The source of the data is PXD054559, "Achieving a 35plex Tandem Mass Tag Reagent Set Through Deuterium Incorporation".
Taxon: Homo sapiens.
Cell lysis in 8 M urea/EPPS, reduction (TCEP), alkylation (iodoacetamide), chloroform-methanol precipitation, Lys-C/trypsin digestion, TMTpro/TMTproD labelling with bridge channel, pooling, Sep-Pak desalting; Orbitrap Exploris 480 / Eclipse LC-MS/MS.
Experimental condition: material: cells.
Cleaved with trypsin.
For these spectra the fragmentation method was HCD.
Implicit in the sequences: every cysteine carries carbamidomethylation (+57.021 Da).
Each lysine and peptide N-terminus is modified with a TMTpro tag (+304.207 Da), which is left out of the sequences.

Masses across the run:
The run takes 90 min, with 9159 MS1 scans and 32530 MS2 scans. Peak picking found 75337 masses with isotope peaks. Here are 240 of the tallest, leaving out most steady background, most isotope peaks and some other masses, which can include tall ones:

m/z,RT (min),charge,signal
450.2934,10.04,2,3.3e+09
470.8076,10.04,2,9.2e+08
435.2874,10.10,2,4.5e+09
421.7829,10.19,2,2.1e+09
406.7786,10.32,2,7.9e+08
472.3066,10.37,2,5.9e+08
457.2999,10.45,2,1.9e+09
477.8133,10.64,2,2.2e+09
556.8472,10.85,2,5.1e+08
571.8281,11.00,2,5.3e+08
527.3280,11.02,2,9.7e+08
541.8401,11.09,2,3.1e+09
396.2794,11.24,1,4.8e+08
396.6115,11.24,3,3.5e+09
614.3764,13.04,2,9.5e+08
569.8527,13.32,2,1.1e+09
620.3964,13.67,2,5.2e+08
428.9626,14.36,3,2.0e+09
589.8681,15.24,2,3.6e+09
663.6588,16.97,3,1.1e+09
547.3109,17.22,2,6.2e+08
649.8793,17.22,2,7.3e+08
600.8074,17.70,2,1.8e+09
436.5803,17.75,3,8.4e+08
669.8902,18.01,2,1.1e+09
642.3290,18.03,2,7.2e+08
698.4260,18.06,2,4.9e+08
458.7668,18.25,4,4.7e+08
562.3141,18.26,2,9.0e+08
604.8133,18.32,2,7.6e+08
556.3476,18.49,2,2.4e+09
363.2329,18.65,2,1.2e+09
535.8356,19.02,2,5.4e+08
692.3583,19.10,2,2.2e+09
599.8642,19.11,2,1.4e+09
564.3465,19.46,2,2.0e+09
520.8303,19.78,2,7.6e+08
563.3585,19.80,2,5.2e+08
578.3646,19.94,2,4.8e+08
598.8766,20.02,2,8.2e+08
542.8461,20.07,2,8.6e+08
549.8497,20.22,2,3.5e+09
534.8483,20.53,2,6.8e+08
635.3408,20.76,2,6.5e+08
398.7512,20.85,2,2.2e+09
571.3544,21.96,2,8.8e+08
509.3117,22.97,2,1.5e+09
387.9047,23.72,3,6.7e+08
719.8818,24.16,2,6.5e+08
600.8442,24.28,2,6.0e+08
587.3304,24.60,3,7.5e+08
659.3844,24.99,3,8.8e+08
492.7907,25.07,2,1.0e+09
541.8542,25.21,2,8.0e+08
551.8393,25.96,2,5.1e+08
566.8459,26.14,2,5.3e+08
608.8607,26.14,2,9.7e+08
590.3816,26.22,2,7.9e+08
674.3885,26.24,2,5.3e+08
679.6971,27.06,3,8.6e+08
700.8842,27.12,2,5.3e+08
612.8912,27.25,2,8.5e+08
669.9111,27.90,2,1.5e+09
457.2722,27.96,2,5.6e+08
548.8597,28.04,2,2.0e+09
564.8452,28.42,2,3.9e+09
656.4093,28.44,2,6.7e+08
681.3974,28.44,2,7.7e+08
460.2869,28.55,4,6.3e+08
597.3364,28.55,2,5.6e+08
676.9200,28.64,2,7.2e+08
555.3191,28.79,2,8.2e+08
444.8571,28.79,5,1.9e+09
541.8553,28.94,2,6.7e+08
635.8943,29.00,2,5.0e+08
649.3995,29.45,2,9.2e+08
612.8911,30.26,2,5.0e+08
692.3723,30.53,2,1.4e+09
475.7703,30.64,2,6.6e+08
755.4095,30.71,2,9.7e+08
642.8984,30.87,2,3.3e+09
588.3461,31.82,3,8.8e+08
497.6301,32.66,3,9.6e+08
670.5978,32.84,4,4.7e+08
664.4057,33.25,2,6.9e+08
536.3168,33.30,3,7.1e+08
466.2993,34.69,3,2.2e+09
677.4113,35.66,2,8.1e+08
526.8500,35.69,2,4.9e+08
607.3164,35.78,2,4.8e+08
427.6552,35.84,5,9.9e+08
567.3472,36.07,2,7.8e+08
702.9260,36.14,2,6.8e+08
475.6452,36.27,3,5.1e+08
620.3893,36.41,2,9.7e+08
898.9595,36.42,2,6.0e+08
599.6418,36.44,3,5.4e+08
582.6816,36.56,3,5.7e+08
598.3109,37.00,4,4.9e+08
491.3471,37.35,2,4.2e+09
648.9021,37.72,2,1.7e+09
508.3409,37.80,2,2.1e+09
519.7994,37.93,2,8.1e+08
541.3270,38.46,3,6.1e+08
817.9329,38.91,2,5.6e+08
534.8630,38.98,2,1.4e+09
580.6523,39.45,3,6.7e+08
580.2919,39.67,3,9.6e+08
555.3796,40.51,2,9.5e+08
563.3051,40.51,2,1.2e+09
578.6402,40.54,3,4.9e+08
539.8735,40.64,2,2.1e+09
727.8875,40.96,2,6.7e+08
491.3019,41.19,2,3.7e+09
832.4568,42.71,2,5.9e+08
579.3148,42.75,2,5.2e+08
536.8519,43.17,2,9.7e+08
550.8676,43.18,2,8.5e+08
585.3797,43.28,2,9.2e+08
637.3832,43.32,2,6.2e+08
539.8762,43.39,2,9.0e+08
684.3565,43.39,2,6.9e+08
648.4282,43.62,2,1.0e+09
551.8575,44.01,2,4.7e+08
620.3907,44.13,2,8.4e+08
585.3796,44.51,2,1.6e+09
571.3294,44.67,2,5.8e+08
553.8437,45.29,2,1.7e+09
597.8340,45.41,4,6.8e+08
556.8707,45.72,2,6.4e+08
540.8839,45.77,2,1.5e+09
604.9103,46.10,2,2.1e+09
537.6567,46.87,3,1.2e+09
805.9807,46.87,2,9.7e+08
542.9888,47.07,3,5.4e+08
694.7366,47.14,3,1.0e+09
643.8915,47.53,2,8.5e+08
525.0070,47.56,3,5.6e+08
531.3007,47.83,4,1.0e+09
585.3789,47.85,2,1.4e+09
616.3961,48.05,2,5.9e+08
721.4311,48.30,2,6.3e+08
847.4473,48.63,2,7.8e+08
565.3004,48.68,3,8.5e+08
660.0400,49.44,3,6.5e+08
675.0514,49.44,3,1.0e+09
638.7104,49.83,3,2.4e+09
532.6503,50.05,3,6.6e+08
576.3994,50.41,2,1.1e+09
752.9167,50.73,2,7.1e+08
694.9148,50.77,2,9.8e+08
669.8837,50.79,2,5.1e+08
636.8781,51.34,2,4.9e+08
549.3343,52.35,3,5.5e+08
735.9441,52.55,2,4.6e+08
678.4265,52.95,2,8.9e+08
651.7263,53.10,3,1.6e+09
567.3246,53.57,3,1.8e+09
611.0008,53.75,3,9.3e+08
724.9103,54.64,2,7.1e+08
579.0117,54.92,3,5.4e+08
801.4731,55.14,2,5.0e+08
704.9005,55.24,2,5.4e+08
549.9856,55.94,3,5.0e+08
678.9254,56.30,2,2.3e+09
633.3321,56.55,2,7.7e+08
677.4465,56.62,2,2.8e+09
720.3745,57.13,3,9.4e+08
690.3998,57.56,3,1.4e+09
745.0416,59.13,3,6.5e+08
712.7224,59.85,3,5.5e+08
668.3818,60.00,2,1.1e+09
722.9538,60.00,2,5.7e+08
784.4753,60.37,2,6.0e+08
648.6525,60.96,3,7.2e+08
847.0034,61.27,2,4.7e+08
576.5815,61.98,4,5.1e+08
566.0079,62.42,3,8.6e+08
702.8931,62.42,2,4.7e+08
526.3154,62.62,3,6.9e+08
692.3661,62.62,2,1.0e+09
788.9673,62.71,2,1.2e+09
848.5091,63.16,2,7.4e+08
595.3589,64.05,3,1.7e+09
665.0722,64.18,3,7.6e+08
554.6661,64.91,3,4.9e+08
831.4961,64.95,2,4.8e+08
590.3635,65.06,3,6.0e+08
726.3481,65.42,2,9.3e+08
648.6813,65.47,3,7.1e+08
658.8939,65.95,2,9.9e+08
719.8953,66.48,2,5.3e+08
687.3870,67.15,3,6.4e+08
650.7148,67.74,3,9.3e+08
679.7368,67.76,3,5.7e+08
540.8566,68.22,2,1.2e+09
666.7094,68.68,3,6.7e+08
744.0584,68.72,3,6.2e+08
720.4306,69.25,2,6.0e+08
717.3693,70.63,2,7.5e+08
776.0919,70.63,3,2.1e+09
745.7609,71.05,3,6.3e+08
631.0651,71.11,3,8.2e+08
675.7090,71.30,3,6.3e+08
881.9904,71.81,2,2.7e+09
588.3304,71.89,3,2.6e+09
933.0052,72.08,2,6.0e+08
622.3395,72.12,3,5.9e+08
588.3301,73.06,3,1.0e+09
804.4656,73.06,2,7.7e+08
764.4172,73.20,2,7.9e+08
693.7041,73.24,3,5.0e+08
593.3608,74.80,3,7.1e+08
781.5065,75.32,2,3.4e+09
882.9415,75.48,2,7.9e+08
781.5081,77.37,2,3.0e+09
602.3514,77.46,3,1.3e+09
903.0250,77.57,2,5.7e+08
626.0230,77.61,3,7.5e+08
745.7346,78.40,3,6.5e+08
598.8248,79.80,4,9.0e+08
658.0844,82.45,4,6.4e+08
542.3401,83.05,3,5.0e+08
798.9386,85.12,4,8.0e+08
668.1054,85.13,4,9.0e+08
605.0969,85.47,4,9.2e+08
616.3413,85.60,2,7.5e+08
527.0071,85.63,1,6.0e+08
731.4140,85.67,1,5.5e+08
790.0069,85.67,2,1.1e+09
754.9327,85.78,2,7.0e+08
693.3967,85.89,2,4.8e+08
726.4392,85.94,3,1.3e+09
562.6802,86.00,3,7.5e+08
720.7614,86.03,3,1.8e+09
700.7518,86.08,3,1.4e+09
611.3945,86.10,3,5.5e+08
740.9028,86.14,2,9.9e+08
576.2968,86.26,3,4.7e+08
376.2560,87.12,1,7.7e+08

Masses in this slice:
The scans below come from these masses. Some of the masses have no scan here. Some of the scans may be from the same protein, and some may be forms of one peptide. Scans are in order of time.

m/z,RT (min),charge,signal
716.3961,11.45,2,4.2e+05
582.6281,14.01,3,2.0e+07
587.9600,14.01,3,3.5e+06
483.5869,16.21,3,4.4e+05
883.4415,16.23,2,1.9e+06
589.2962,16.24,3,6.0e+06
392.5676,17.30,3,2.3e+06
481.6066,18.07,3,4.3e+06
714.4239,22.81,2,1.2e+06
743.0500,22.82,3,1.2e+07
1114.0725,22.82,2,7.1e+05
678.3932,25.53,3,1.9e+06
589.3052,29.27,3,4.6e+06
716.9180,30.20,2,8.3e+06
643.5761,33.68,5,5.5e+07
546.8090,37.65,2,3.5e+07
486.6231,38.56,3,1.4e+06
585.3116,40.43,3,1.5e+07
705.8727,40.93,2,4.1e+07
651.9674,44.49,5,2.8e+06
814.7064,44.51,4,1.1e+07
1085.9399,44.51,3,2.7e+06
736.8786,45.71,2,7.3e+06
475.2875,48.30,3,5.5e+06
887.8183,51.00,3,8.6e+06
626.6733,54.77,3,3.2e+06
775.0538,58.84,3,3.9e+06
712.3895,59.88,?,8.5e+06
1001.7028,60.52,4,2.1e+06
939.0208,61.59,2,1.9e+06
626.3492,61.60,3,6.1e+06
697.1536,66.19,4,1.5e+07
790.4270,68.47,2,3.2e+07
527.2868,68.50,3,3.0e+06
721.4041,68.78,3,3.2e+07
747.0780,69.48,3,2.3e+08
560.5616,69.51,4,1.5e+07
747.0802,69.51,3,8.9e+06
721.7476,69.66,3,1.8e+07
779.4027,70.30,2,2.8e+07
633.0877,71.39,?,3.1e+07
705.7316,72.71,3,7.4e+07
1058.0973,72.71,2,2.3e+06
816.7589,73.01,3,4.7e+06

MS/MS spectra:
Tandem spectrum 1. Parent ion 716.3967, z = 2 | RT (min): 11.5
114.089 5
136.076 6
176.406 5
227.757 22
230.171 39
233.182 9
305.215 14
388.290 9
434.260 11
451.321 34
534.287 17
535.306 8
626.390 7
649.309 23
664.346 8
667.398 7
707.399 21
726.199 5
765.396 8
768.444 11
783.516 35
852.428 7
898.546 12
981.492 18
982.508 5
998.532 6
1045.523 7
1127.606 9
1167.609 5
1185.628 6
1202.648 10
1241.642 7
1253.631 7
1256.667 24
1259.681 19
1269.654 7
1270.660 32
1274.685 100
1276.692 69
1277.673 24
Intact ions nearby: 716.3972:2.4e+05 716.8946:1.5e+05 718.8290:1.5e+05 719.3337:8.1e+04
Peak assignments: 451.321 [y(1)], 667.398 [y(3)], 768.444 [y(4)], 998.532 [y(6)], 434.260 [b(1)], 535.306 [b(2)], 664.346 [b(3)], 765.396 [b(4)], 852.428 [b(5)], 305.215 [cleaved tag]
Peptide: ETETSEK - 98%

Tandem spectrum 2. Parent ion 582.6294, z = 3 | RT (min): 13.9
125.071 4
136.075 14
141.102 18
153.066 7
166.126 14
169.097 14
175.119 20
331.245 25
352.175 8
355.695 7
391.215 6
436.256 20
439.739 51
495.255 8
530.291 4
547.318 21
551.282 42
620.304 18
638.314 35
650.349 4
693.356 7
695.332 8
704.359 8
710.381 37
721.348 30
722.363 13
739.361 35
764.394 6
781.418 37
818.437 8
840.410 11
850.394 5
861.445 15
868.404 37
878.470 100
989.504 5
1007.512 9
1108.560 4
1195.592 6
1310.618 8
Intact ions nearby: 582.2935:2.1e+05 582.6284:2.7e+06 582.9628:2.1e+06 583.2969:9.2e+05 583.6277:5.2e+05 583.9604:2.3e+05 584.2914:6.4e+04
Peak assignments: 175.119 [y(1)], 638.314 [y(5)], 739.361 [y(6)], 868.404 [y(7)], 1310.618 [y(11)], 436.256 [b(1)], 878.470 [b(5)], 1007.512 [b(6)], 1108.560 [b(7)], 620.304 [y(5)-H2O], 721.348 [y(6)-H2O], 850.394 [y(7)-H2O], 989.504 [b(6)-H2O]
Peptide: MEVVDETEALQR with a sodium ion in place of a proton (+21.982 Da); the site is not settled - 35%

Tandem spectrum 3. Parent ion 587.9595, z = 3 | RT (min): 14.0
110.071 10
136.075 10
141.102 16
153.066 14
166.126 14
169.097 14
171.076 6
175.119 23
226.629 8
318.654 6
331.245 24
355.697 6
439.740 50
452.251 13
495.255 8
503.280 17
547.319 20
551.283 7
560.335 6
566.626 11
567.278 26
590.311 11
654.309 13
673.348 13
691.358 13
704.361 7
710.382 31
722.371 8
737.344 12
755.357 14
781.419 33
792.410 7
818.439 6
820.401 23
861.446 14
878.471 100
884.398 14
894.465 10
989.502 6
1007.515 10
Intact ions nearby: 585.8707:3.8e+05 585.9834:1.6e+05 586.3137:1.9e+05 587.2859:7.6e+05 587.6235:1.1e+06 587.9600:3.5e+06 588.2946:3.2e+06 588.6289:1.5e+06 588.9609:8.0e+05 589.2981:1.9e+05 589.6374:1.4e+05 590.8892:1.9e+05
Peak assignments: 175.119 [y(1)], 452.251 [b(1)], 894.465 [b(5)], 566.626 [prec-CH4SO(3+)]
Peptide: M[Oxidation]EVVDETEALQR + a sodium ion in place of a proton (+21.982 Da) (site open) - 30%

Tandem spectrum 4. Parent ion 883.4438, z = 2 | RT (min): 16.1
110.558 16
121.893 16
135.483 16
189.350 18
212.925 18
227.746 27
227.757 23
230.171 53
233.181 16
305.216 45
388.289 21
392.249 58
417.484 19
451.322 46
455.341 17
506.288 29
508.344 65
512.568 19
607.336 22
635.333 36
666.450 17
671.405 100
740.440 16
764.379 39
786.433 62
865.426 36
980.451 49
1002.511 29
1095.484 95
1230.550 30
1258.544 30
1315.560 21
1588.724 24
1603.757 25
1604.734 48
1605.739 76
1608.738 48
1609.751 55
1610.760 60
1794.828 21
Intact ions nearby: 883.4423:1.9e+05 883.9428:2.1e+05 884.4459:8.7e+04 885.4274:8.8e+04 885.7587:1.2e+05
Peak assignments: 451.322 [y(1)], 508.344 [y(2)], 671.405 [y(3)], 786.433 [y(4)], 1002.511 [y(6)], 392.249 [b(1)], 506.288 [b(2)], 635.333 [b(3)], 764.379 [b(4)], 865.426 [b(5)], 980.451 [b(6)], 1095.484 [b(7)], 1258.544 [b(8)], 1315.560 [b(9)], 607.336 [a(3)], 1230.550 [a(8)], 305.216 [cleaved tag]
Peptide: SNEETDDYGK - 99%

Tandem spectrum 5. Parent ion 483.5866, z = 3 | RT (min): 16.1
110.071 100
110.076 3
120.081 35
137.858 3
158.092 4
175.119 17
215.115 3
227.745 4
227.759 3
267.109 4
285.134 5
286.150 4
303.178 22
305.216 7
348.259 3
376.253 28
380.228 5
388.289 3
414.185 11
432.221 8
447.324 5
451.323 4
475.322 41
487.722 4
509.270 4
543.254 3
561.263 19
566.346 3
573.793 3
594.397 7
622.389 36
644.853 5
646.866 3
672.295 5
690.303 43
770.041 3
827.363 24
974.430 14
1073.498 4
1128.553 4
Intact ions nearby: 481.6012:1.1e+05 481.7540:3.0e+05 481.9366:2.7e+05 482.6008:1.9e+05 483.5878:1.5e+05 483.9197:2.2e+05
Peak assignments: 175.119 [y(1)], 303.178 [y(2)], 432.221 [y(3)], 561.263 [y(4)], 690.303 [y(5)], 827.363 [y(6)], 414.185 [y(6)(2+)], 974.430 [y(7)], 487.722 [y(7)(2+)], 1073.498 [y(8)], 376.253 [b(1)], 475.322 [b(2)], 622.389 [b(3)], 380.228 [b(4)(2+)], 509.270 [b(6)(2+)], 573.793 [b(7)(2+)], 158.092 [y(1)-NH3], 286.150 [y(2)-NH3], 543.254 [y(4)-H2O], 672.295 [y(5)-H2O], 1128.553 [b(7)-H2O], 348.259 [a(1)], 447.324 [a(2)], 594.397 [a(3)], 267.109 [int HE], 285.134 [int FH], 110.071 [immonium H], 120.081 [immonium F], 305.216 [cleaved tag]
Peptide: AVFHEEEQR - 99%

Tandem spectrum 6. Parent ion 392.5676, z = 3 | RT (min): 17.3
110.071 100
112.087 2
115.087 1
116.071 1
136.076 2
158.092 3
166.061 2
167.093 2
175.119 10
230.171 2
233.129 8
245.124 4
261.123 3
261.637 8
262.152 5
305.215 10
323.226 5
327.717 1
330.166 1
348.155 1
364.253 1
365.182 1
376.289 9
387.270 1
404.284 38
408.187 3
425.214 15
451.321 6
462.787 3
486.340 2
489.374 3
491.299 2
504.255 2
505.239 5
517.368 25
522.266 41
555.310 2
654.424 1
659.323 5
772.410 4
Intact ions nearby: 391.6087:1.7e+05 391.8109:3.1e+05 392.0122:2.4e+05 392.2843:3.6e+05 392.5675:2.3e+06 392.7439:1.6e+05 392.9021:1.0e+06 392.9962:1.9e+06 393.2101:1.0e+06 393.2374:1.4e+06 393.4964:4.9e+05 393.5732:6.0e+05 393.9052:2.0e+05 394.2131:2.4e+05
Peak assignments: 175.119 [y(1)], 262.152 [y(2)], 425.214 [y(3)], 522.266 [y(4)], 261.637 [y(4)(2+)], 659.323 [y(5)], 330.166 [y(5)(2+)], 772.410 [y(6)], 404.284 [b(1)], 517.368 [b(2)], 654.424 [b(3)], 327.717 [b(3)(2+)], 158.092 [y(1)-NH3], 245.124 [y(2)-NH3], 408.187 [y(3)-NH3], 504.255 [y(4)-H2O], 505.239 [y(4)-NH3], 376.289 [a(1)], 489.374 [a(2)], 233.129 [int PY-CO], 261.123 [int PY], 348.155 [int PYS], 110.071 [immonium H], 112.087 [immonium R-NH3], 136.076 [immonium Y], 305.215 [cleaved tag]
Peptide: VIHPYSR - 99%

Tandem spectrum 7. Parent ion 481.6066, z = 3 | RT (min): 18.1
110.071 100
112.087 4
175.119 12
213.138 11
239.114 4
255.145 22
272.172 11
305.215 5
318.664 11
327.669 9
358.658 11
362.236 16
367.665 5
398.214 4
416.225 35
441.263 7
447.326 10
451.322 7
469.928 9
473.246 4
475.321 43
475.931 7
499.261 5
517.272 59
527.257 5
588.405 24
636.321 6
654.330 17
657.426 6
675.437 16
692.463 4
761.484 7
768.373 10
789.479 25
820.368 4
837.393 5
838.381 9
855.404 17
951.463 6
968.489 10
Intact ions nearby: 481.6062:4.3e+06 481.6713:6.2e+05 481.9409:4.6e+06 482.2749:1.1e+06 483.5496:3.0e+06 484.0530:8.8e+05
Peak assignments: 175.119 [y(1)], 272.172 [y(2)], 416.225 [y(4)], 517.272 [y(5)], 654.330 [y(6)], 327.669 [y(6)(2+)], 768.373 [y(7)], 855.404 [y(8)], 968.489 [y(9)], 362.236 [b(1)], 475.321 [b(2)], 588.405 [b(3)], 675.437 [b(4)], 789.479 [b(5)], 255.145 [y(2)-NH3], 398.214 [y(4)-H2O], 499.261 [y(5)-H2O], 636.321 [y(6)-H2O], 318.664 [y(6)-H2O(2+)], 837.393 [y(8)-H2O], 838.381 [y(8)-NH3], 951.463 [y(9)-NH3], 657.426 [b(4)-H2O], 447.326 [a(2)], 761.484 [a(5)], 475.931 [prec-NH3(3+)], 239.114 [int HT], 110.071 [immonium H], 112.087 [immonium R-NH3], 305.215 [cleaved tag]
Peptide: GLLSNHTGSPR - 99%

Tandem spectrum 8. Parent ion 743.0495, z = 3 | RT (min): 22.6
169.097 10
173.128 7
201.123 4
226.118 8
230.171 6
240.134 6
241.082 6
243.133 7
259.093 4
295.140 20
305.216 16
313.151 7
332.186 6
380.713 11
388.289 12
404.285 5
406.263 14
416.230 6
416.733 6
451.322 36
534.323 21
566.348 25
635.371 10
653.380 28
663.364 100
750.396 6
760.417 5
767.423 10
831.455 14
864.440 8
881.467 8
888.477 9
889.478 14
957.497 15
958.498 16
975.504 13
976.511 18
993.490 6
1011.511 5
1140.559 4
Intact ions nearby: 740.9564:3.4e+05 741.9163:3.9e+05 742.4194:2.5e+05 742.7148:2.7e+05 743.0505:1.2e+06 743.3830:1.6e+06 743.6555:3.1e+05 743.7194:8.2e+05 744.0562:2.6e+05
Peak assignments: 451.322 [y(1)], 566.348 [y(2)], 653.380 [y(3)], 767.423 [y(4)], 881.467 [y(5)], 406.263 [b(1)], 534.323 [b(2)], 663.364 [b(3)], 760.417 [b(4)], 831.455 [b(5)], 888.477 [b(6)], 975.504 [b(7)], 750.396 [y(4)-NH3], 864.440 [y(5)-NH3], 993.490 [y(6)-NH3], 957.497 [b(7)-H2O], 635.371 [a(3)], 169.097 [int PA], 173.128 [int SL-CO], 201.123 [int SL], 226.118 [int PAG], 241.082 [int EE-H2O], 243.133 [int LE], 259.093 [int EE], 313.151 [int PAGS], 305.216 [cleaved tag], 958.498 [b(7)-H2O 13C]
Peptide: TQEPAGSLEENNSDK - 99%

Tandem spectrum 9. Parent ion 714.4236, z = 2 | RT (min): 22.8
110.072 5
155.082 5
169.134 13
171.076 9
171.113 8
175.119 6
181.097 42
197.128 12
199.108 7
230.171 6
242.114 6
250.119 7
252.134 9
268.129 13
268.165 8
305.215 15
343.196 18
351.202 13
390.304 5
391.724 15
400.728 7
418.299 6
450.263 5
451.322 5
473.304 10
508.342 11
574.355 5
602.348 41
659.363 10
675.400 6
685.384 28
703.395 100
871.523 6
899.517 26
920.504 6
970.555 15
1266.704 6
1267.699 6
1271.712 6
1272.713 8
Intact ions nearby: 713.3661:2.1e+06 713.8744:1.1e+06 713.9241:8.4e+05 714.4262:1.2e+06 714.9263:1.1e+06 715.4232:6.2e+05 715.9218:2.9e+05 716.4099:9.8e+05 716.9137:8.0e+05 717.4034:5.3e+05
Peak assignments: 451.322 [y(1)], 508.342 [y(2)], 418.299 [b(1)], 920.504 [b(6)], 390.304 [a(1)], 305.215 [cleaved tag]
Peptide: INTTADGK - 80% / ILEMEGK - 10%
The evidence is split between these peptides.

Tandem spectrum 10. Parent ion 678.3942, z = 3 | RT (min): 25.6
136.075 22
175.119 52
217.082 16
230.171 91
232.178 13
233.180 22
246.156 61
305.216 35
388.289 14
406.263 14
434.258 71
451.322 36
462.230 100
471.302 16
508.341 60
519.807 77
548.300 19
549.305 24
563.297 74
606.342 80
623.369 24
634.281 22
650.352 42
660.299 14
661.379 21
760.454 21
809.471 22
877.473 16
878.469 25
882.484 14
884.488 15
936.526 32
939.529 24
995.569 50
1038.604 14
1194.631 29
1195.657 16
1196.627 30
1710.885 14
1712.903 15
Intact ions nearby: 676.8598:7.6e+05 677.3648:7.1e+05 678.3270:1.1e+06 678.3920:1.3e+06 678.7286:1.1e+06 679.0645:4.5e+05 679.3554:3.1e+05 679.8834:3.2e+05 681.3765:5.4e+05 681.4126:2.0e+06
Peak assignments: 451.322 [y(1)], 508.341 [y(2)], 623.369 [y(3)], 809.471 [y(5)], 995.569 [y(7)], 1038.604 [b(4)], 519.807 [b(4)(2+)], 606.342 [y(3)-NH3], 305.216 [cleaved tag]
Peptide: KGEN[Deamidated]SVSVDGK - 98%

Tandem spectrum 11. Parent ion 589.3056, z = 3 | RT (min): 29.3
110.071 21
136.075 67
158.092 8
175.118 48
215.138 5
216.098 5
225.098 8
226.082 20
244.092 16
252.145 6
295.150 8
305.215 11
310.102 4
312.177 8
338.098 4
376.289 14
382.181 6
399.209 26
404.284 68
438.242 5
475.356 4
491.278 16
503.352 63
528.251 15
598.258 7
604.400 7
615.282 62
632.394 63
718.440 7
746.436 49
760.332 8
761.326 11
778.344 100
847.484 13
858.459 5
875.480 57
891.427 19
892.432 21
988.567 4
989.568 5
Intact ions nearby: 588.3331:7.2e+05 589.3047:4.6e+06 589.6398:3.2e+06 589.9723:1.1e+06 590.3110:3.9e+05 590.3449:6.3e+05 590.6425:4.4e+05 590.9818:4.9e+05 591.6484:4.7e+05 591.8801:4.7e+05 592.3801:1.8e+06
Peak assignments: 175.118 [y(1)], 312.177 [y(2)], 399.209 [y(3)], 528.251 [y(4)], 615.282 [y(5)], 778.344 [y(6)], 891.427 [y(7)], 404.284 [b(1)], 503.352 [b(2)], 632.394 [b(3)], 746.436 [b(4)], 875.480 [b(5)], 988.567 [b(6)], 158.092 [y(1)-NH3], 295.150 [y(2)-NH3], 382.181 [y(3)-NH3], 598.258 [y(5)-NH3], 760.332 [y(6)-H2O], 761.326 [y(6)-NH3], 858.459 [b(5)-NH3], 376.289 [a(1)], 475.356 [a(2)], 604.400 [a(3)], 718.440 [a(4)], 847.484 [a(5)], 216.098 [int EN-CO], 225.098 [int SH], 226.082 [int EN-H2O], 244.092 [int EN], 110.071 [immonium H], 136.075 [immonium Y], 305.215 [cleaved tag], 892.432 [y(7) 13C], 989.568 [b(6) 13C]
Peptide: VVENEIYSESHR - 99%

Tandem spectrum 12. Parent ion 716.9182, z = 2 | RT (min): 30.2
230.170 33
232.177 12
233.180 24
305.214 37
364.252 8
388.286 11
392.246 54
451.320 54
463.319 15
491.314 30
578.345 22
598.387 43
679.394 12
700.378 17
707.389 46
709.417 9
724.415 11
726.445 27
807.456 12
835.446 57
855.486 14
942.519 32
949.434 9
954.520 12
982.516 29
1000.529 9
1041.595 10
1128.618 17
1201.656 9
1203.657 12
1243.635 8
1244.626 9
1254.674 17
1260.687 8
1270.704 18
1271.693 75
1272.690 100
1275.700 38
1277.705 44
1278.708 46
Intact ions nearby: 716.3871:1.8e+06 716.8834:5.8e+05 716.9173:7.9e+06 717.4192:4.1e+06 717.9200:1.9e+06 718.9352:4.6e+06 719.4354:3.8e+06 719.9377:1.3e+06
Peak assignments: 451.320 [y(1)], 598.387 [y(2)], 726.445 [y(3)], 855.486 [y(4)], 942.519 [y(5)], 1041.595 [y(6)], 392.246 [b(1)], 491.314 [b(2)], 578.345 [b(3)], 707.389 [b(4)], 835.446 [b(5)], 982.516 [b(6)], 709.417 [y(3)-NH3], 364.252 [a(1)], 463.319 [a(2)], 679.394 [a(4)], 807.456 [a(5)], 954.520 [a(6)], 305.214 [cleaved tag]
Peptide: SVSEQFK - 99%

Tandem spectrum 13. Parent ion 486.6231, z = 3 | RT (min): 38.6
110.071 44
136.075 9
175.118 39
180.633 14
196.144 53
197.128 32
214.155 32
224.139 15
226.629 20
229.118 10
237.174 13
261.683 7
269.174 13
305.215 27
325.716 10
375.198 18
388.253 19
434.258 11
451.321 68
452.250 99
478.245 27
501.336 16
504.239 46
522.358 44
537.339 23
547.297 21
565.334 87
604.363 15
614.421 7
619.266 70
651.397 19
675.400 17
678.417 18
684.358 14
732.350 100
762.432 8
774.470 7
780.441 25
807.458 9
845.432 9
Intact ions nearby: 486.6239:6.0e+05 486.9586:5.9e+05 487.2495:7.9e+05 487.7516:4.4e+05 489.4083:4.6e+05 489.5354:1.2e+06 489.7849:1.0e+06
Peak assignments: 451.321 [y(1)], 522.358 [y(2)], 261.683 [y(2)(2+)], 651.397 [y(3)], 780.441 [y(4)], 452.250 [b(1)], 565.334 [b(2)], 678.417 [b(3)], 807.458 [b(4)], 762.432 [y(4)-H2O], 501.336 [b(2)-CH4SO], 614.421 [b(3)-CH4SO], 537.339 [a(2)], 305.215 [cleaved tag]
Peptide: M[Oxidation]IIEEAK - 60% / M[Oxidation]LLEEAK - 35%
I/L variants: identical fragment masses.

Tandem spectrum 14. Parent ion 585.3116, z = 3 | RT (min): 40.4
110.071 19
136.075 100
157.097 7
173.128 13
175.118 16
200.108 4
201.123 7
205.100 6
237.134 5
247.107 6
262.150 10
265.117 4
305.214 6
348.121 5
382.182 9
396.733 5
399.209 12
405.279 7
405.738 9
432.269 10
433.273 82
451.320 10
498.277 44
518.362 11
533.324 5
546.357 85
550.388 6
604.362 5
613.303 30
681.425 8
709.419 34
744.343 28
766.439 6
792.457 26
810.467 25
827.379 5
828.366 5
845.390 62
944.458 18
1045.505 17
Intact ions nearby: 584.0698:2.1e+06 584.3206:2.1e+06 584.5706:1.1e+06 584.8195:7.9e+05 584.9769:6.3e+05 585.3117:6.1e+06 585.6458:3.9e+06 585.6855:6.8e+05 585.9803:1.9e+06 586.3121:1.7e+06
Peak assignments: 175.118 [y(1)], 262.150 [y(2)], 399.209 [y(3)], 200.108 [y(3)(2+)], 498.277 [y(4)], 613.303 [y(5)], 744.343 [y(6)], 845.390 [y(7)], 944.458 [y(8)], 1045.505 [y(9)], 433.273 [b(1)], 546.357 [b(2)], 709.419 [b(3)], 810.467 [b(4)], 382.182 [y(3)-NH3], 827.379 [y(7)-H2O], 828.366 [y(7)-NH3], 792.457 [b(4)-H2O], 405.279 [a(1)], 518.362 [a(2)], 681.425 [a(3)], 173.128 [int TV-CO], 201.123 [int TV], 237.134 [int VH], 247.107 [int YT-H2O], 265.117 [int YT], 348.121 [int TMD], 110.071 [immonium H], 136.075 [immonium Y], 305.214 [cleaved tag]
Peptide: QLYTVTMDVHSR - 99%

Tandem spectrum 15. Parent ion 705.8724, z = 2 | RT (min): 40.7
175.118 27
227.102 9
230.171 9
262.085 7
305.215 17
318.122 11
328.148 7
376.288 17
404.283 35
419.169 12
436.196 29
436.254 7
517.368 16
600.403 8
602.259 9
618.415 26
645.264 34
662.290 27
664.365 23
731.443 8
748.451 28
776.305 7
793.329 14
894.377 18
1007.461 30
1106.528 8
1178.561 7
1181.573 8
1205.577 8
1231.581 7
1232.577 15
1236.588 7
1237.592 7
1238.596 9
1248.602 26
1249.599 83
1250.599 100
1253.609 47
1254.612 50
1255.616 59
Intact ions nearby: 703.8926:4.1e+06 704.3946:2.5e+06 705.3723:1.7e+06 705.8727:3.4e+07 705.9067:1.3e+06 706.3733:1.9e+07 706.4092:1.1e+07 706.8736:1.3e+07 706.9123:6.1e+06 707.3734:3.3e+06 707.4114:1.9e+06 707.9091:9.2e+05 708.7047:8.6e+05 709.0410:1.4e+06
Peak assignments: 175.118 [y(1)], 436.196 [y(3)], 662.290 [y(5)], 793.329 [y(6)], 894.377 [y(7)], 1007.461 [y(8)], 404.283 [b(1)], 517.368 [b(2)], 618.415 [b(3)], 318.122 [y(2)-NH3], 419.169 [y(3)-NH3], 645.264 [y(5)-NH3], 776.305 [y(6)-NH3], 600.403 [b(3)-H2O], 731.443 [b(4)-H2O], 376.288 [a(1)], 328.148 [int PET], 305.215 [cleaved tag]
Peptide: VLTMPETCR - 99%

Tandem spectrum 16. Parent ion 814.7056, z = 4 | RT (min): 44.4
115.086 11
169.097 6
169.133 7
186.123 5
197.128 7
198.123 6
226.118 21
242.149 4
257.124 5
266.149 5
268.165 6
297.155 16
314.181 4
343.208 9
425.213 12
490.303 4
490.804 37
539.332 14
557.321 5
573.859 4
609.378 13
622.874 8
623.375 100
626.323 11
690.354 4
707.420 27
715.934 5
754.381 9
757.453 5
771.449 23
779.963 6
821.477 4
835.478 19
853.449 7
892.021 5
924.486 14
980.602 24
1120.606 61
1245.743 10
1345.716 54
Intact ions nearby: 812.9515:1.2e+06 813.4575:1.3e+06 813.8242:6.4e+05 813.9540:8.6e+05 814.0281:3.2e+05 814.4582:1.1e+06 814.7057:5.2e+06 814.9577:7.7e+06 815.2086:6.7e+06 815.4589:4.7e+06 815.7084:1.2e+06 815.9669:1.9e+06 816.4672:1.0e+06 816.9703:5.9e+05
Peak assignments: 343.208 [y(3)], 626.323 [y(6)], 754.381 [y(7)], 853.449 [y(8)], 924.486 [y(9)], 1120.606 [y(11)], 1345.716 [y(13)], 980.602 [b(3)], 490.804 [b(3)(2+)], 539.332 [b(4)(2+)], 1245.743 [b(6)], 623.375 [b(6)(2+)], 707.420 [b(8)(2+)], 771.449 [b(9)(2+)], 835.478 [b(10)(2+)], 892.021 [b(11)(2+)], 169.097 [int PA], 169.133 [int PV-CO], 197.128 [int PV], 198.123 [int QP-CO], 226.118 [int QP], 242.149 [int QL], 257.124 [int QQ], 266.149 [int PPA], 268.165 [int PVA], 297.155 [int PAQ], 425.213 [int PAQQ]
Peptide: NKEPPAPAQQLQPQPVAVQGPEPAR - 99%

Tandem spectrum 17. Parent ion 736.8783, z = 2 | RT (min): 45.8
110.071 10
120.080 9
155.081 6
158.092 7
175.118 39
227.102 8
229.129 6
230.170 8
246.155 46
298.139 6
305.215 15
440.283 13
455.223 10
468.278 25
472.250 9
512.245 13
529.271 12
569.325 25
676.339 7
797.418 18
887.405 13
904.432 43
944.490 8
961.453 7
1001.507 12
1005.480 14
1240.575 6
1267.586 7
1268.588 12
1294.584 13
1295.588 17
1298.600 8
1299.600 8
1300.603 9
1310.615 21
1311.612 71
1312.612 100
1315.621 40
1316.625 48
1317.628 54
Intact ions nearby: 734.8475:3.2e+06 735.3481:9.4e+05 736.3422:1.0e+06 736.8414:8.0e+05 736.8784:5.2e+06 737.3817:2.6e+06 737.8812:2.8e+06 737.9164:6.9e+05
Peak assignments: 175.118 [y(1)], 246.155 [y(2)], 472.250 [y(4)], 529.271 [y(5)], 676.339 [y(6)], 904.432 [y(8)], 1005.480 [y(9)], 468.278 [b(1)], 569.325 [b(2)], 797.418 [b(4)], 944.490 [b(5)], 1001.507 [b(6)], 158.092 [y(1)-NH3], 229.129 [y(2)-NH3], 455.223 [y(4)-NH3], 512.245 [y(5)-NH3], 887.405 [y(8)-NH3], 440.283 [a(1)], 155.081 [int GP], 227.102 [int PE], 298.139 [int PEA], 120.080 [immonium F], 305.215 [cleaved tag]
Peptide: YTPMFGPEAR - 99%

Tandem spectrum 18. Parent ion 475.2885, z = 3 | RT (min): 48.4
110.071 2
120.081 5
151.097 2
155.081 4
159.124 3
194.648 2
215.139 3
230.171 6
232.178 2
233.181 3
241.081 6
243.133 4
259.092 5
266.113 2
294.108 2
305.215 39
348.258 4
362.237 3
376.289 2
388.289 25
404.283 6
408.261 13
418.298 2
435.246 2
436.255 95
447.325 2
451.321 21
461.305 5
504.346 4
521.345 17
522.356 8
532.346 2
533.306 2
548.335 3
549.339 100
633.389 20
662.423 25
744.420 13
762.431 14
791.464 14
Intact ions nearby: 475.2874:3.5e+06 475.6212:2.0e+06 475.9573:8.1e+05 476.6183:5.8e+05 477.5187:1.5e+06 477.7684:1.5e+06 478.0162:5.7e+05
Peak assignments: 451.321 [y(1)], 522.356 [y(2)], 633.389 [y(3)], 762.431 [y(4)], 436.255 [b(1)], 549.339 [b(2)], 662.423 [b(3)], 791.464 [b(4)], 504.346 [y(2)-H2O], 744.420 [y(4)-H2O], 408.261 [a(1)], 521.345 [a(2)], 215.139 [int IE-CO], 241.081 [int EE[Dehydrated]], 243.133 [int IE], 305.215 [cleaved tag]
Peptide: MIIEE[Dehydrated]AK - 75% / MLLEE[Dehydrated]AK - 15%
I/L variants: identical fragment masses.

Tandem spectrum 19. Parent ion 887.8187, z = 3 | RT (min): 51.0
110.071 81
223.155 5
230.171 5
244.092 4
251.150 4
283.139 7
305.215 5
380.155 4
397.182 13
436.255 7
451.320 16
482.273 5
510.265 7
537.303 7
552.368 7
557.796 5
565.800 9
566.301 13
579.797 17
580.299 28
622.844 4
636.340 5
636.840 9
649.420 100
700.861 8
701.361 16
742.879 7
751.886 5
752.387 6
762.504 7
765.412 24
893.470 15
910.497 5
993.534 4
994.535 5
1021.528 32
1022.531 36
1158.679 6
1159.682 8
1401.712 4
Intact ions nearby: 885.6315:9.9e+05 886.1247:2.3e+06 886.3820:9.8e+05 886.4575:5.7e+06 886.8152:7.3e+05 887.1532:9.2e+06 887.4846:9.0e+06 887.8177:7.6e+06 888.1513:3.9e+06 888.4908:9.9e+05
Peak assignments: 451.320 [y(1)], 552.368 [y(2)], 649.420 [y(3)], 762.504 [y(4)], 1158.679 [y(8)], 436.255 [b(1)], 537.303 [b(2)], 765.412 [b(4)], 893.470 [b(5)], 1021.528 [b(6)], 579.797 [b(7)(2+)], 636.340 [b(8)(2+)], 700.861 [b(9)(2+)], 742.879 [b(10)-NH3(2+)], 993.534 [a(6)], 223.155 [int HI-CO], 244.092 [int DQ], 251.150 [int HI], 283.139 [int PGQ], 397.182 [int PGQN], 510.265 [int PGQNI], 110.071 [immonium H], 305.215 [cleaved tag], 580.299 [b(7)(2+) 13C], 636.840 [b(8)(2+) 13C], 701.361 [b(9)(2+) 13C], 994.535 [a(6) 13C], 1022.531 [b(6) 13C], 1159.682 [y(8) 13C]
Peptide: MTLDQQHIETPGQNIPTK as its M+2 isotope - 99%

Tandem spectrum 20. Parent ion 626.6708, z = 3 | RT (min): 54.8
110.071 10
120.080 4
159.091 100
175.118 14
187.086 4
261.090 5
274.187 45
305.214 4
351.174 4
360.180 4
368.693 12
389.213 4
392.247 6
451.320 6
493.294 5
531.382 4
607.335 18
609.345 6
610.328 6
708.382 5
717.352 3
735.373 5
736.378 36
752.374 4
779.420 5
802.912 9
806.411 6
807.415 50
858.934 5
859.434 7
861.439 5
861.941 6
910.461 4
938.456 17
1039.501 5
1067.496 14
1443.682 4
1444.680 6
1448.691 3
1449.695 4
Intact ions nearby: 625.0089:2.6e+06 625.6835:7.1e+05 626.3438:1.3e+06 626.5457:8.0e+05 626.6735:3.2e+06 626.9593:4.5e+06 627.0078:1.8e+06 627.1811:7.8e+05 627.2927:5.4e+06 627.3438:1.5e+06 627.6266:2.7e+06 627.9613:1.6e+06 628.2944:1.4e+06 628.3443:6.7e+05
Peak assignments: 175.118 [y(1)], 274.187 [y(2)], 389.213 [y(3)], 717.352 [y(6)], 531.382 [b(2)], 802.912 [b(12)(2+)], 1443.682 [y(13)-NH3], 110.071 [immonium H], 305.214 [cleaved tag], 1444.680 [y(13)-NH3 13C]
Peptide: LLHVAVSDVNDDVR with a sodium ion in place of a proton (+21.982 Da); the site is not settled - 40%

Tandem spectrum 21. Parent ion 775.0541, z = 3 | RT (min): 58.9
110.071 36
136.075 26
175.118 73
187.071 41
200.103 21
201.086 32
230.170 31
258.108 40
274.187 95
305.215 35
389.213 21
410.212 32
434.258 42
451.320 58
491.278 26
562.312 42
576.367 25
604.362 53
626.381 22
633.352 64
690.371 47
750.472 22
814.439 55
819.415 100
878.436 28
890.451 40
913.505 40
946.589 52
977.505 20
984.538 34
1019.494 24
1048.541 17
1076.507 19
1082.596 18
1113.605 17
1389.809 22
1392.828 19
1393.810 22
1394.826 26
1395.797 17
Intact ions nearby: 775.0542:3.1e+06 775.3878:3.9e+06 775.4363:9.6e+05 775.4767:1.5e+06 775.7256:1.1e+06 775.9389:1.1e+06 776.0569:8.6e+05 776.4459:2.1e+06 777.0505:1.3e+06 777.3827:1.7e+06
Peak assignments: 175.118 [y(1)], 389.213 [y(3)], 878.436 [y(7)], 977.505 [y(8)], 1048.541 [y(9)], 434.258 [b(1)], 562.312 [b(2)], 633.352 [b(3)], 690.371 [b(4)], 819.415 [b(5)], 890.451 [b(6)], 1019.494 [b(7)], 1076.507 [b(8)], 814.439 [y(7)-CH4SO], 913.505 [y(8)-CH4SO], 984.538 [y(9)-CH4SO], 258.108 [int AGE], 305.215 [cleaved tag]
Peptide: EQAGEAEGAQAVTQLM[Oxidation]VDR - 99%

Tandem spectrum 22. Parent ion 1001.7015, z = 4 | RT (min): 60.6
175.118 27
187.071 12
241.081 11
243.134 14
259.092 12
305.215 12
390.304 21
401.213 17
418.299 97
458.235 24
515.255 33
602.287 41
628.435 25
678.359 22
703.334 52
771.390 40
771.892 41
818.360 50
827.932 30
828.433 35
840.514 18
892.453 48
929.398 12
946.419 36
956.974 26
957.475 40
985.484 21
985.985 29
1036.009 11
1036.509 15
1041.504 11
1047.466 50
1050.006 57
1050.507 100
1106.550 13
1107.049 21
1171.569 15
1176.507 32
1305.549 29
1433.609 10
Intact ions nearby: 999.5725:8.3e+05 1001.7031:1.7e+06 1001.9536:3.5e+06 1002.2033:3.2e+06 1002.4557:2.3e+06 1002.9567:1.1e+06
Peak assignments: 175.118 [y(1)], 401.213 [y(3)], 458.235 [y(4)], 515.255 [y(5)], 602.287 [y(6)], 703.334 [y(7)], 818.360 [y(8)], 946.419 [y(9)], 1047.466 [y(10)], 1176.507 [y(11)], 1305.549 [y(12)], 1433.609 [y(14)], 418.299 [b(1)], 628.435 [b(3)], 840.514 [b(5)], 678.359 [b(9)(2+)], 771.390 [b(11)(2+)], 827.932 [b(12)(2+)], 892.453 [b(13)(2+)], 956.974 [b(14)(2+)], 985.484 [b(15)(2+)], 1050.006 [b(16)(2+)], 1106.550 [b(17)(2+)], 929.398 [y(9)-NH3], 390.304 [a(1)], 187.071 [int GE], 241.081 [int EE-H2O], 243.134 [int EL], 259.092 [int EE], 305.215 [cleaved tag], 771.892 [b(11)(2+) 13C], 828.433 [b(12)(2+) 13C], 957.475 [b(14)(2+) 13C], 985.985 [b(15)(2+) 13C], 1050.507 [b(16)(2+) 13C], 1107.049 [b(17)(2+) 13C]
Peptide: LPLPDDREDGELEEGELEDDGAEETQDTSGGPER - 99%

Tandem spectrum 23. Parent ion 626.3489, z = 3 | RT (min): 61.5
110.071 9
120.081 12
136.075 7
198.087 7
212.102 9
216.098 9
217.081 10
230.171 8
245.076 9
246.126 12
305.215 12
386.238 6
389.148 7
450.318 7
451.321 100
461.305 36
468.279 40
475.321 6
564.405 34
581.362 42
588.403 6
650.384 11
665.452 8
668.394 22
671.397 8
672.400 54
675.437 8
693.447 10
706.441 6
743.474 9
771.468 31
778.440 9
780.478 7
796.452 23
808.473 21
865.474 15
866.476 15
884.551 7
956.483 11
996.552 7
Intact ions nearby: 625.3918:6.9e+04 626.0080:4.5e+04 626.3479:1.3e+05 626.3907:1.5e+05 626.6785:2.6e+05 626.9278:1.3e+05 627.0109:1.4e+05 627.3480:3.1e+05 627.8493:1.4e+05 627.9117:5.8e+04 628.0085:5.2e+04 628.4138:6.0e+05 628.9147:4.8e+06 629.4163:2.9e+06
Peak assignments: 451.321 [y(1)], 564.405 [y(2)], 693.447 [y(3)], 808.473 [y(4)], 468.279 [b(1)], 581.362 [b(2)], 668.394 [b(3)], 796.452 [b(4)], 956.483 [b(5)], 675.437 [y(3)-H2O], 650.384 [b(3)-H2O], 778.440 [b(4)-H2O], 198.087 [int SQ-H2O], 216.098 [int SQ], 217.081 [int DE-CO], 245.076 [int DE], 389.148 [int CID], 136.075 [immonium Y], 305.215 [cleaved tag]
Peptide: YISQCIDEIK - 99%

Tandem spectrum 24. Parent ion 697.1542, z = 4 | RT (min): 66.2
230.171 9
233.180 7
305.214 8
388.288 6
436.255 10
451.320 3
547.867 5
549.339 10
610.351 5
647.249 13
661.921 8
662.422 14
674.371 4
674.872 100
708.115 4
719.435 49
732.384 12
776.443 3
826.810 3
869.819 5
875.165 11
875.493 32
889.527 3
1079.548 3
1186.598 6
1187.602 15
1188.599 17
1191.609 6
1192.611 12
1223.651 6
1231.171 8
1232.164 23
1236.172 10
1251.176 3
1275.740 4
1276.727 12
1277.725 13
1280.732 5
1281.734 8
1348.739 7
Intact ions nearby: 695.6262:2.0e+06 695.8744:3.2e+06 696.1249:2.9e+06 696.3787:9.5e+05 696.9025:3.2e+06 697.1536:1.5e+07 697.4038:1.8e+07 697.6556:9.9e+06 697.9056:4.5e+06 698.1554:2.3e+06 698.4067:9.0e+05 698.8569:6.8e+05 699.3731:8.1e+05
Peak assignments: 647.249 [y(6)], 1079.548 [y(7)], 1348.739 [y(9)], 674.872 [y(9)(2+)], 732.384 [y(10)(2+)], 436.255 [b(1)], 549.339 [b(2)], 662.422 [b(3)], 547.867 [b(4)(2+)], 661.921 [b(6)(2+)], 719.435 [b(7)(2+)], 776.443 [int KIDD], 305.214 [cleaved tag]
Peptide: MILKIDDIRKPGESEE - 99%

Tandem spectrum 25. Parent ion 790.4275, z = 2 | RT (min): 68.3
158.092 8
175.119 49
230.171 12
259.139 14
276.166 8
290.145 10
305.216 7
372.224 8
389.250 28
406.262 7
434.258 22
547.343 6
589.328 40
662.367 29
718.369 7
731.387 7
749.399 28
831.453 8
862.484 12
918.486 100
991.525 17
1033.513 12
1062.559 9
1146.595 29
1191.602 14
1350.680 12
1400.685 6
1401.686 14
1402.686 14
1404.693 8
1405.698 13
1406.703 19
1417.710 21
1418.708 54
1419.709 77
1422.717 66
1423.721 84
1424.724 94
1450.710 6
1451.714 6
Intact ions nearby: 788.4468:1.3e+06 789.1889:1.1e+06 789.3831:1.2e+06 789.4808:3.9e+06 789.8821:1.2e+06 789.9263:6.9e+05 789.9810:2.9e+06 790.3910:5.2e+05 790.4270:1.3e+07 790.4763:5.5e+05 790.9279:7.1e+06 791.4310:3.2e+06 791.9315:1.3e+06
Peak assignments: 175.119 [y(1)], 276.166 [y(2)], 389.250 [y(3)], 589.328 [y(5)], 718.369 [y(6)], 831.453 [y(7)], 918.486 [y(8)], 1033.513 [y(9)], 1146.595 [y(10)], 434.258 [b(1)], 547.343 [b(2)], 662.367 [b(3)], 749.399 [b(4)], 862.484 [b(5)], 991.525 [b(6)], 1062.559 [b(7)], 1191.602 [b(8)], 158.092 [y(1)-NH3], 259.139 [y(2)-NH3], 372.224 [y(3)-NH3], 731.387 [b(4)-H2O], 406.262 [a(1)], 305.216 [cleaved tag]
Peptide: ELDSIEAELTR - 99%

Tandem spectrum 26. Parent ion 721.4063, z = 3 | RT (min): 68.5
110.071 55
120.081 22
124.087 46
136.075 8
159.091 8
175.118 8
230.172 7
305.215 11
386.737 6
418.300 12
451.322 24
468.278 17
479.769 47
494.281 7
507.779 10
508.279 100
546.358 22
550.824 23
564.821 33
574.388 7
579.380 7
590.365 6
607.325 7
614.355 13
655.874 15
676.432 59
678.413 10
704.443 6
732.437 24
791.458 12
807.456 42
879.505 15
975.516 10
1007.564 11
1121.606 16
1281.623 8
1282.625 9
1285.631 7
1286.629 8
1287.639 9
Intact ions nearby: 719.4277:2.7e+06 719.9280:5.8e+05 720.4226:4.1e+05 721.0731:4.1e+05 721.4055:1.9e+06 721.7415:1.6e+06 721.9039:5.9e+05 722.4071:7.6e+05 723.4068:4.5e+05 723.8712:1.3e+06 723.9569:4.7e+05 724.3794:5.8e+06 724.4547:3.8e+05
Peak assignments: 451.322 [y(1)], 579.380 [y(2)], 676.432 [y(3)], 791.458 [y(4)], 418.300 [b(1)], 546.358 [b(2)], 732.437 [b(3)], 879.505 [b(4)], 1007.564 [b(5)], 1121.606 [b(6)], 704.443 [a(3)], 110.071 [immonium H], 120.081 [immonium F], 159.091 [immonium W], 305.215 [cleaved tag]
Peptide: LQWFQNHLDPQK - 99%

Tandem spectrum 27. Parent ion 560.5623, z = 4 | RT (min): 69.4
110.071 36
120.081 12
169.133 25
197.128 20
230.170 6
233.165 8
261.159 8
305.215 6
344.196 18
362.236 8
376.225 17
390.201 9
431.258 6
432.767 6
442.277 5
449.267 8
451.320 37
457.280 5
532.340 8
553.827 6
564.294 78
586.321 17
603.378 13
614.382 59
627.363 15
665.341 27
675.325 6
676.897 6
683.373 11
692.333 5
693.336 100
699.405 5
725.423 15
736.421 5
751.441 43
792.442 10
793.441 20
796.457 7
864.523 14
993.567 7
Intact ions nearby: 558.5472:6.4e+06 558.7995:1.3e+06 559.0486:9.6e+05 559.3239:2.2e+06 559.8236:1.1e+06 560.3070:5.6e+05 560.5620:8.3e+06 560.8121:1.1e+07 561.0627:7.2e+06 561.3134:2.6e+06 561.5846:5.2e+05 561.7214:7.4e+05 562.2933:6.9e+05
Peak assignments: 451.320 [y(1)], 614.382 [y(2)], 751.441 [y(3)], 376.225 [y(3)(2+)], 864.523 [y(4)], 432.767 [y(4)(2+)], 993.567 [y(5)], 553.827 [y(6)(2+)], 627.363 [y(7)(2+)], 676.897 [y(8)(2+)], 725.423 [y(9)(2+)], 362.236 [b(1)], 449.267 [b(2)], 564.294 [b(3)], 693.336 [b(4)], 431.258 [b(2)-H2O], 675.325 [b(4)-H2O], 665.341 [a(4)], 169.133 [int PV-CO], 197.128 [int PV], 233.165 [int FL-CO], 261.159 [int FL], 344.196 [int PVF], 390.201 [int FLE], 457.280 [int PVFL], 586.321 [int PVFLE], 683.373 [int PPVFLE], 699.405 [int PVFLEI], 110.071 [immonium H], 120.081 [immonium F], 305.215 [cleaved tag]
Peptide: GSDEPPVFLEIHYK - 99%

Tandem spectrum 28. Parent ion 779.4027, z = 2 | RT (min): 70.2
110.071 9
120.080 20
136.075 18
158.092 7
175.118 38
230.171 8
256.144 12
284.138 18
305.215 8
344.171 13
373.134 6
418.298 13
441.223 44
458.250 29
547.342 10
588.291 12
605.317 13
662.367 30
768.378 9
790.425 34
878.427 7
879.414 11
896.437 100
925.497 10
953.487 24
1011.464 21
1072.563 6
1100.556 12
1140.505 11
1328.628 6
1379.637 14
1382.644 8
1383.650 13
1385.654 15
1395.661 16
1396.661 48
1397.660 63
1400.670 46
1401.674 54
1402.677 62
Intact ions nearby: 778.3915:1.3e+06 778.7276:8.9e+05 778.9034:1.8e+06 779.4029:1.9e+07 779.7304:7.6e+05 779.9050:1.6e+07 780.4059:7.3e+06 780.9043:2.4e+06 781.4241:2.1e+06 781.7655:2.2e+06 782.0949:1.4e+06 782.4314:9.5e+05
Peak assignments: 175.118 [y(1)], 458.250 [y(3)], 605.317 [y(4)], 768.378 [y(5)], 896.437 [y(6)], 1011.464 [y(7)], 1140.505 [y(8)], 418.298 [b(1)], 547.342 [b(2)], 662.367 [b(3)], 790.425 [b(4)], 953.487 [b(5)], 1100.556 [b(6)], 158.092 [y(1)-NH3], 344.171 [y(2)-NH3], 441.223 [y(3)-NH3], 588.291 [y(4)-NH3], 879.414 [y(6)-NH3], 925.497 [a(5)], 1072.563 [a(6)], 256.144 [int PW-CO], 284.138 [int PW], 373.134 [int EDQ], 120.080 [immonium F], 136.075 [immonium Y], 305.215 [cleaved tag]
Peptide: LEDQYFPWR - 99%

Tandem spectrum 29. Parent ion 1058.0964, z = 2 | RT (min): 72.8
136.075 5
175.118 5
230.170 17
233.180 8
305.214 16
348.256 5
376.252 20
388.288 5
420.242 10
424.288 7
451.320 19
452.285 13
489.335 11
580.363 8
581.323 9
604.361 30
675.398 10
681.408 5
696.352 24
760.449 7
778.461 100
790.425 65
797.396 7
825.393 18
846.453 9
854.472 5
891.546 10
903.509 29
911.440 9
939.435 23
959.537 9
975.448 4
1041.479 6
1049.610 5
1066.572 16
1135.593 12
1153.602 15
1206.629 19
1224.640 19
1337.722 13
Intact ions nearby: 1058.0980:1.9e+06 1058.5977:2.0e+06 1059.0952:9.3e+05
Peak assignments: 451.320 [y(1)], 580.363 [y(2)], 681.408 [y(3)], 778.461 [y(4)], 891.546 [y(5)], 1049.610 [y(7)], 376.252 [b(1)], 489.335 [b(2)], 604.361 [b(3)], 675.398 [b(4)], 790.425 [b(5)], 903.509 [b(6)], 1066.572 [b(7)], 1153.602 [b(8)], 1224.640 [b(9)], 1337.722 [b(10)], 760.449 [y(4)-H2O], 1135.593 [b(8)-H2O], 1206.629 [b(9)-H2O], 348.256 [a(1)], 136.075 [immonium Y], 305.214 [cleaved tag]
Peptide: ALDADIYSAIPTEK - 99%

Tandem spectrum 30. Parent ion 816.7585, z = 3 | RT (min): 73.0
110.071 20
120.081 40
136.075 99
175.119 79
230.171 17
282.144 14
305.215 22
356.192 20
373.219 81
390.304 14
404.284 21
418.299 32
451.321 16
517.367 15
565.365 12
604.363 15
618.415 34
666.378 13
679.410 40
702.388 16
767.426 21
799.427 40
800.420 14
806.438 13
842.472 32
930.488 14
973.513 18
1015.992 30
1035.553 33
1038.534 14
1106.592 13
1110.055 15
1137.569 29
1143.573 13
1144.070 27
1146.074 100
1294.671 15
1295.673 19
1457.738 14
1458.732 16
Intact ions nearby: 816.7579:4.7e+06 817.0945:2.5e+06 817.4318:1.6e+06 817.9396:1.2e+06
Peak assignments: 175.119 [y(1)], 373.219 [y(3)], 799.427 [y(7)], 418.299 [b(1)], 565.365 [b(2)], 679.410 [b(3)], 842.472 [b(4)], 973.513 [b(5)], 356.192 [y(3)-NH3], 1035.553 [y(9)-NH3], 1106.592 [y(10)-NH3], 1294.671 [y(12)-NH3], 1457.738 [y(13)-NH3], 390.304 [a(1)], 120.081 [immonium F], 136.075 [immonium Y], 305.215 [cleaved tag], 1295.673 [y(12)-NH3 13C], 1458.732 [y(13)-NH3 13C]
Peptide: LFNYMYSTAPRPSLEPTR as its M+1 isotope - 80%

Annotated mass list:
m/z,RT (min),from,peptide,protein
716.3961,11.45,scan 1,ETETSEK,CDK12
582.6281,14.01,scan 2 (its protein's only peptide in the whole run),MEVVDETEALQR + a sodium ion in place of a proton (+21.982 Da) (site open) (only a guess),"MYRF, if the peptide is right (rests on one peptide)"
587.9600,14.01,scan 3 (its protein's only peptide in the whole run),"M[Oxidation]EVVDETEALQR plus a sodium ion in place of a proton (+21.982 Da), site not determined (only a guess)","MYRF, if the peptide is right (rests on one peptide)"
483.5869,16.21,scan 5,AVFHEEEQR,AP3D1
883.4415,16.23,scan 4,SNEETDDYGK,CDK12
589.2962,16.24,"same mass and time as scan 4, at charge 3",SNEETDDYGK,CDK12
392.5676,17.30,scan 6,VIHPYSR,TMA16
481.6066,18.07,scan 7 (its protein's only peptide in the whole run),GLLSNHTGSPR,CHAF1A (rests on one peptide)
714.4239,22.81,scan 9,INTTADGK (uncertain),"ABL2, if the peptide is right"
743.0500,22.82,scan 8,TQEPAGSLEENNSDK,CDK12
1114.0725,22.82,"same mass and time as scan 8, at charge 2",TQEPAGSLEENNSDK,CDK12
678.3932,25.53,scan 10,KGEN[Deamidated]SVSVDGK,AP3D1
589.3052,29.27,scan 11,VVENEIYSESHR,RCC1L
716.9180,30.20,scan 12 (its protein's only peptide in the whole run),SVSEQFK,GET3 (rests on one peptide)
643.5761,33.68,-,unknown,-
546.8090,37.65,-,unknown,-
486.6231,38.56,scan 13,M[Oxidation]IIEEAK (I or L uncertain),CCT5 (or a close relative)
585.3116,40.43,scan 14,QLYTVTMDVHSR,NAT10
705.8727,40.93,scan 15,VLTMPETCR,PSMD1
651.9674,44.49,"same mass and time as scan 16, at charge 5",NKEPPAPAQQLQPQPVAVQGPEPAR,TMEM165
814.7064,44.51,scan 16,NKEPPAPAQQLQPQPVAVQGPEPAR,TMEM165
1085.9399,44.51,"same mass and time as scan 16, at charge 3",NKEPPAPAQQLQPQPVAVQGPEPAR,TMEM165
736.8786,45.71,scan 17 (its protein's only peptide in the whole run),YTPMFGPEAR,SMPD4 (rests on one peptide)
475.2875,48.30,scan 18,MIIEE[Dehydrated]AK (I or L uncertain),CCT5 (or a close relative)
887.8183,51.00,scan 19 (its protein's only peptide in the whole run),MTLDQQHIETPGQNIPTK as its M+2 isotope,QSER1 (rests on one peptide)
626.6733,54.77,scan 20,LLHVAVSDVNDDVR with a sodium ion in place of a proton (+21.982 Da); the site is not settled (only a guess),"PSMD1, if the peptide is right"
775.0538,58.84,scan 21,EQAGEAEGAQAVTQLM[Oxidation]VDR,AP3D1
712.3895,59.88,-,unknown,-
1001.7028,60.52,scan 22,LPLPDDREDGELEEGELEDDGAEETQDTSGGPER,ZC3H4
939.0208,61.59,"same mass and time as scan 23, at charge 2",YISQCIDEIK,AP3D1
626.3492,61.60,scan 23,YISQCIDEIK,AP3D1
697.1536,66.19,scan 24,MILKIDDIRKPGESEE,CCT5
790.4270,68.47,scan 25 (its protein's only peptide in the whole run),ELDSIEAELTR,HAUS1 (rests on one peptide)
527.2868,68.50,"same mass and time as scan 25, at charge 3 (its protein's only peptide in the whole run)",ELDSIEAELTR,HAUS1 (rests on one peptide)
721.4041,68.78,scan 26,LQWFQNHLDPQK,TMA16
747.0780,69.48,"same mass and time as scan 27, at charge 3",GSDEPPVFLEIHYK,LAP3
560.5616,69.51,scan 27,GSDEPPVFLEIHYK,LAP3
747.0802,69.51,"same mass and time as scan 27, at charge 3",GSDEPPVFLEIHYK,LAP3
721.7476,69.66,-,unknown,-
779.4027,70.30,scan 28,LEDQYFPWR,RCC1L
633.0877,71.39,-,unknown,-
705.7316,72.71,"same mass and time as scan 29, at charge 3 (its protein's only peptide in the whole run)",ALDADIYSAIPTEK,RLIG1 (rests on one peptide)
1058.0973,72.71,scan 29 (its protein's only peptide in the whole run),ALDADIYSAIPTEK,RLIG1 (rests on one peptide)
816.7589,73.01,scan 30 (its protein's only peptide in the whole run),LFNYMYSTAPRPSLEPTR as its M+1 isotope (uncertain),"PDK3, if the peptide is right (rests on one peptide)"

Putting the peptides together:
- Scans 1, 4 and 8: 3 peptides of Cyclin-dependent kinase 12 (CDK12, Q9NYV4). These scans cover residues 154-163, 517-523 and 1220-1234 of its 1490 residues.
- Scans 5, 10, 21 and 23: 4 peptides of AP-3 complex subunit delta-1 (AP3D1, O14617). These scans cover residues 35-44, 538-556, 643-651 and 1122-1132 of its 1153 residues.
- Scans 6 and 26: 2 peptides of Translation machinery-associated protein 16 (TMA16, Q96EY4). These scans cover residues 16-22 and 55-66 of its 203 residues.
- Scans 11 and 28: 2 peptides of RCC1-like G exchanging factor-like protein (RCC1L, Q96I51). These scans cover residues 210-221 and 431-439 of its 464 residues.
- Scans 13, 18 and 24: 2 peptides of T-complex protein 1 subunit epsilon (CCT5, P48643). These scans cover residues 393-399 and 526-541 of its 541 residues. 1 of the peptides could also come from a close relative.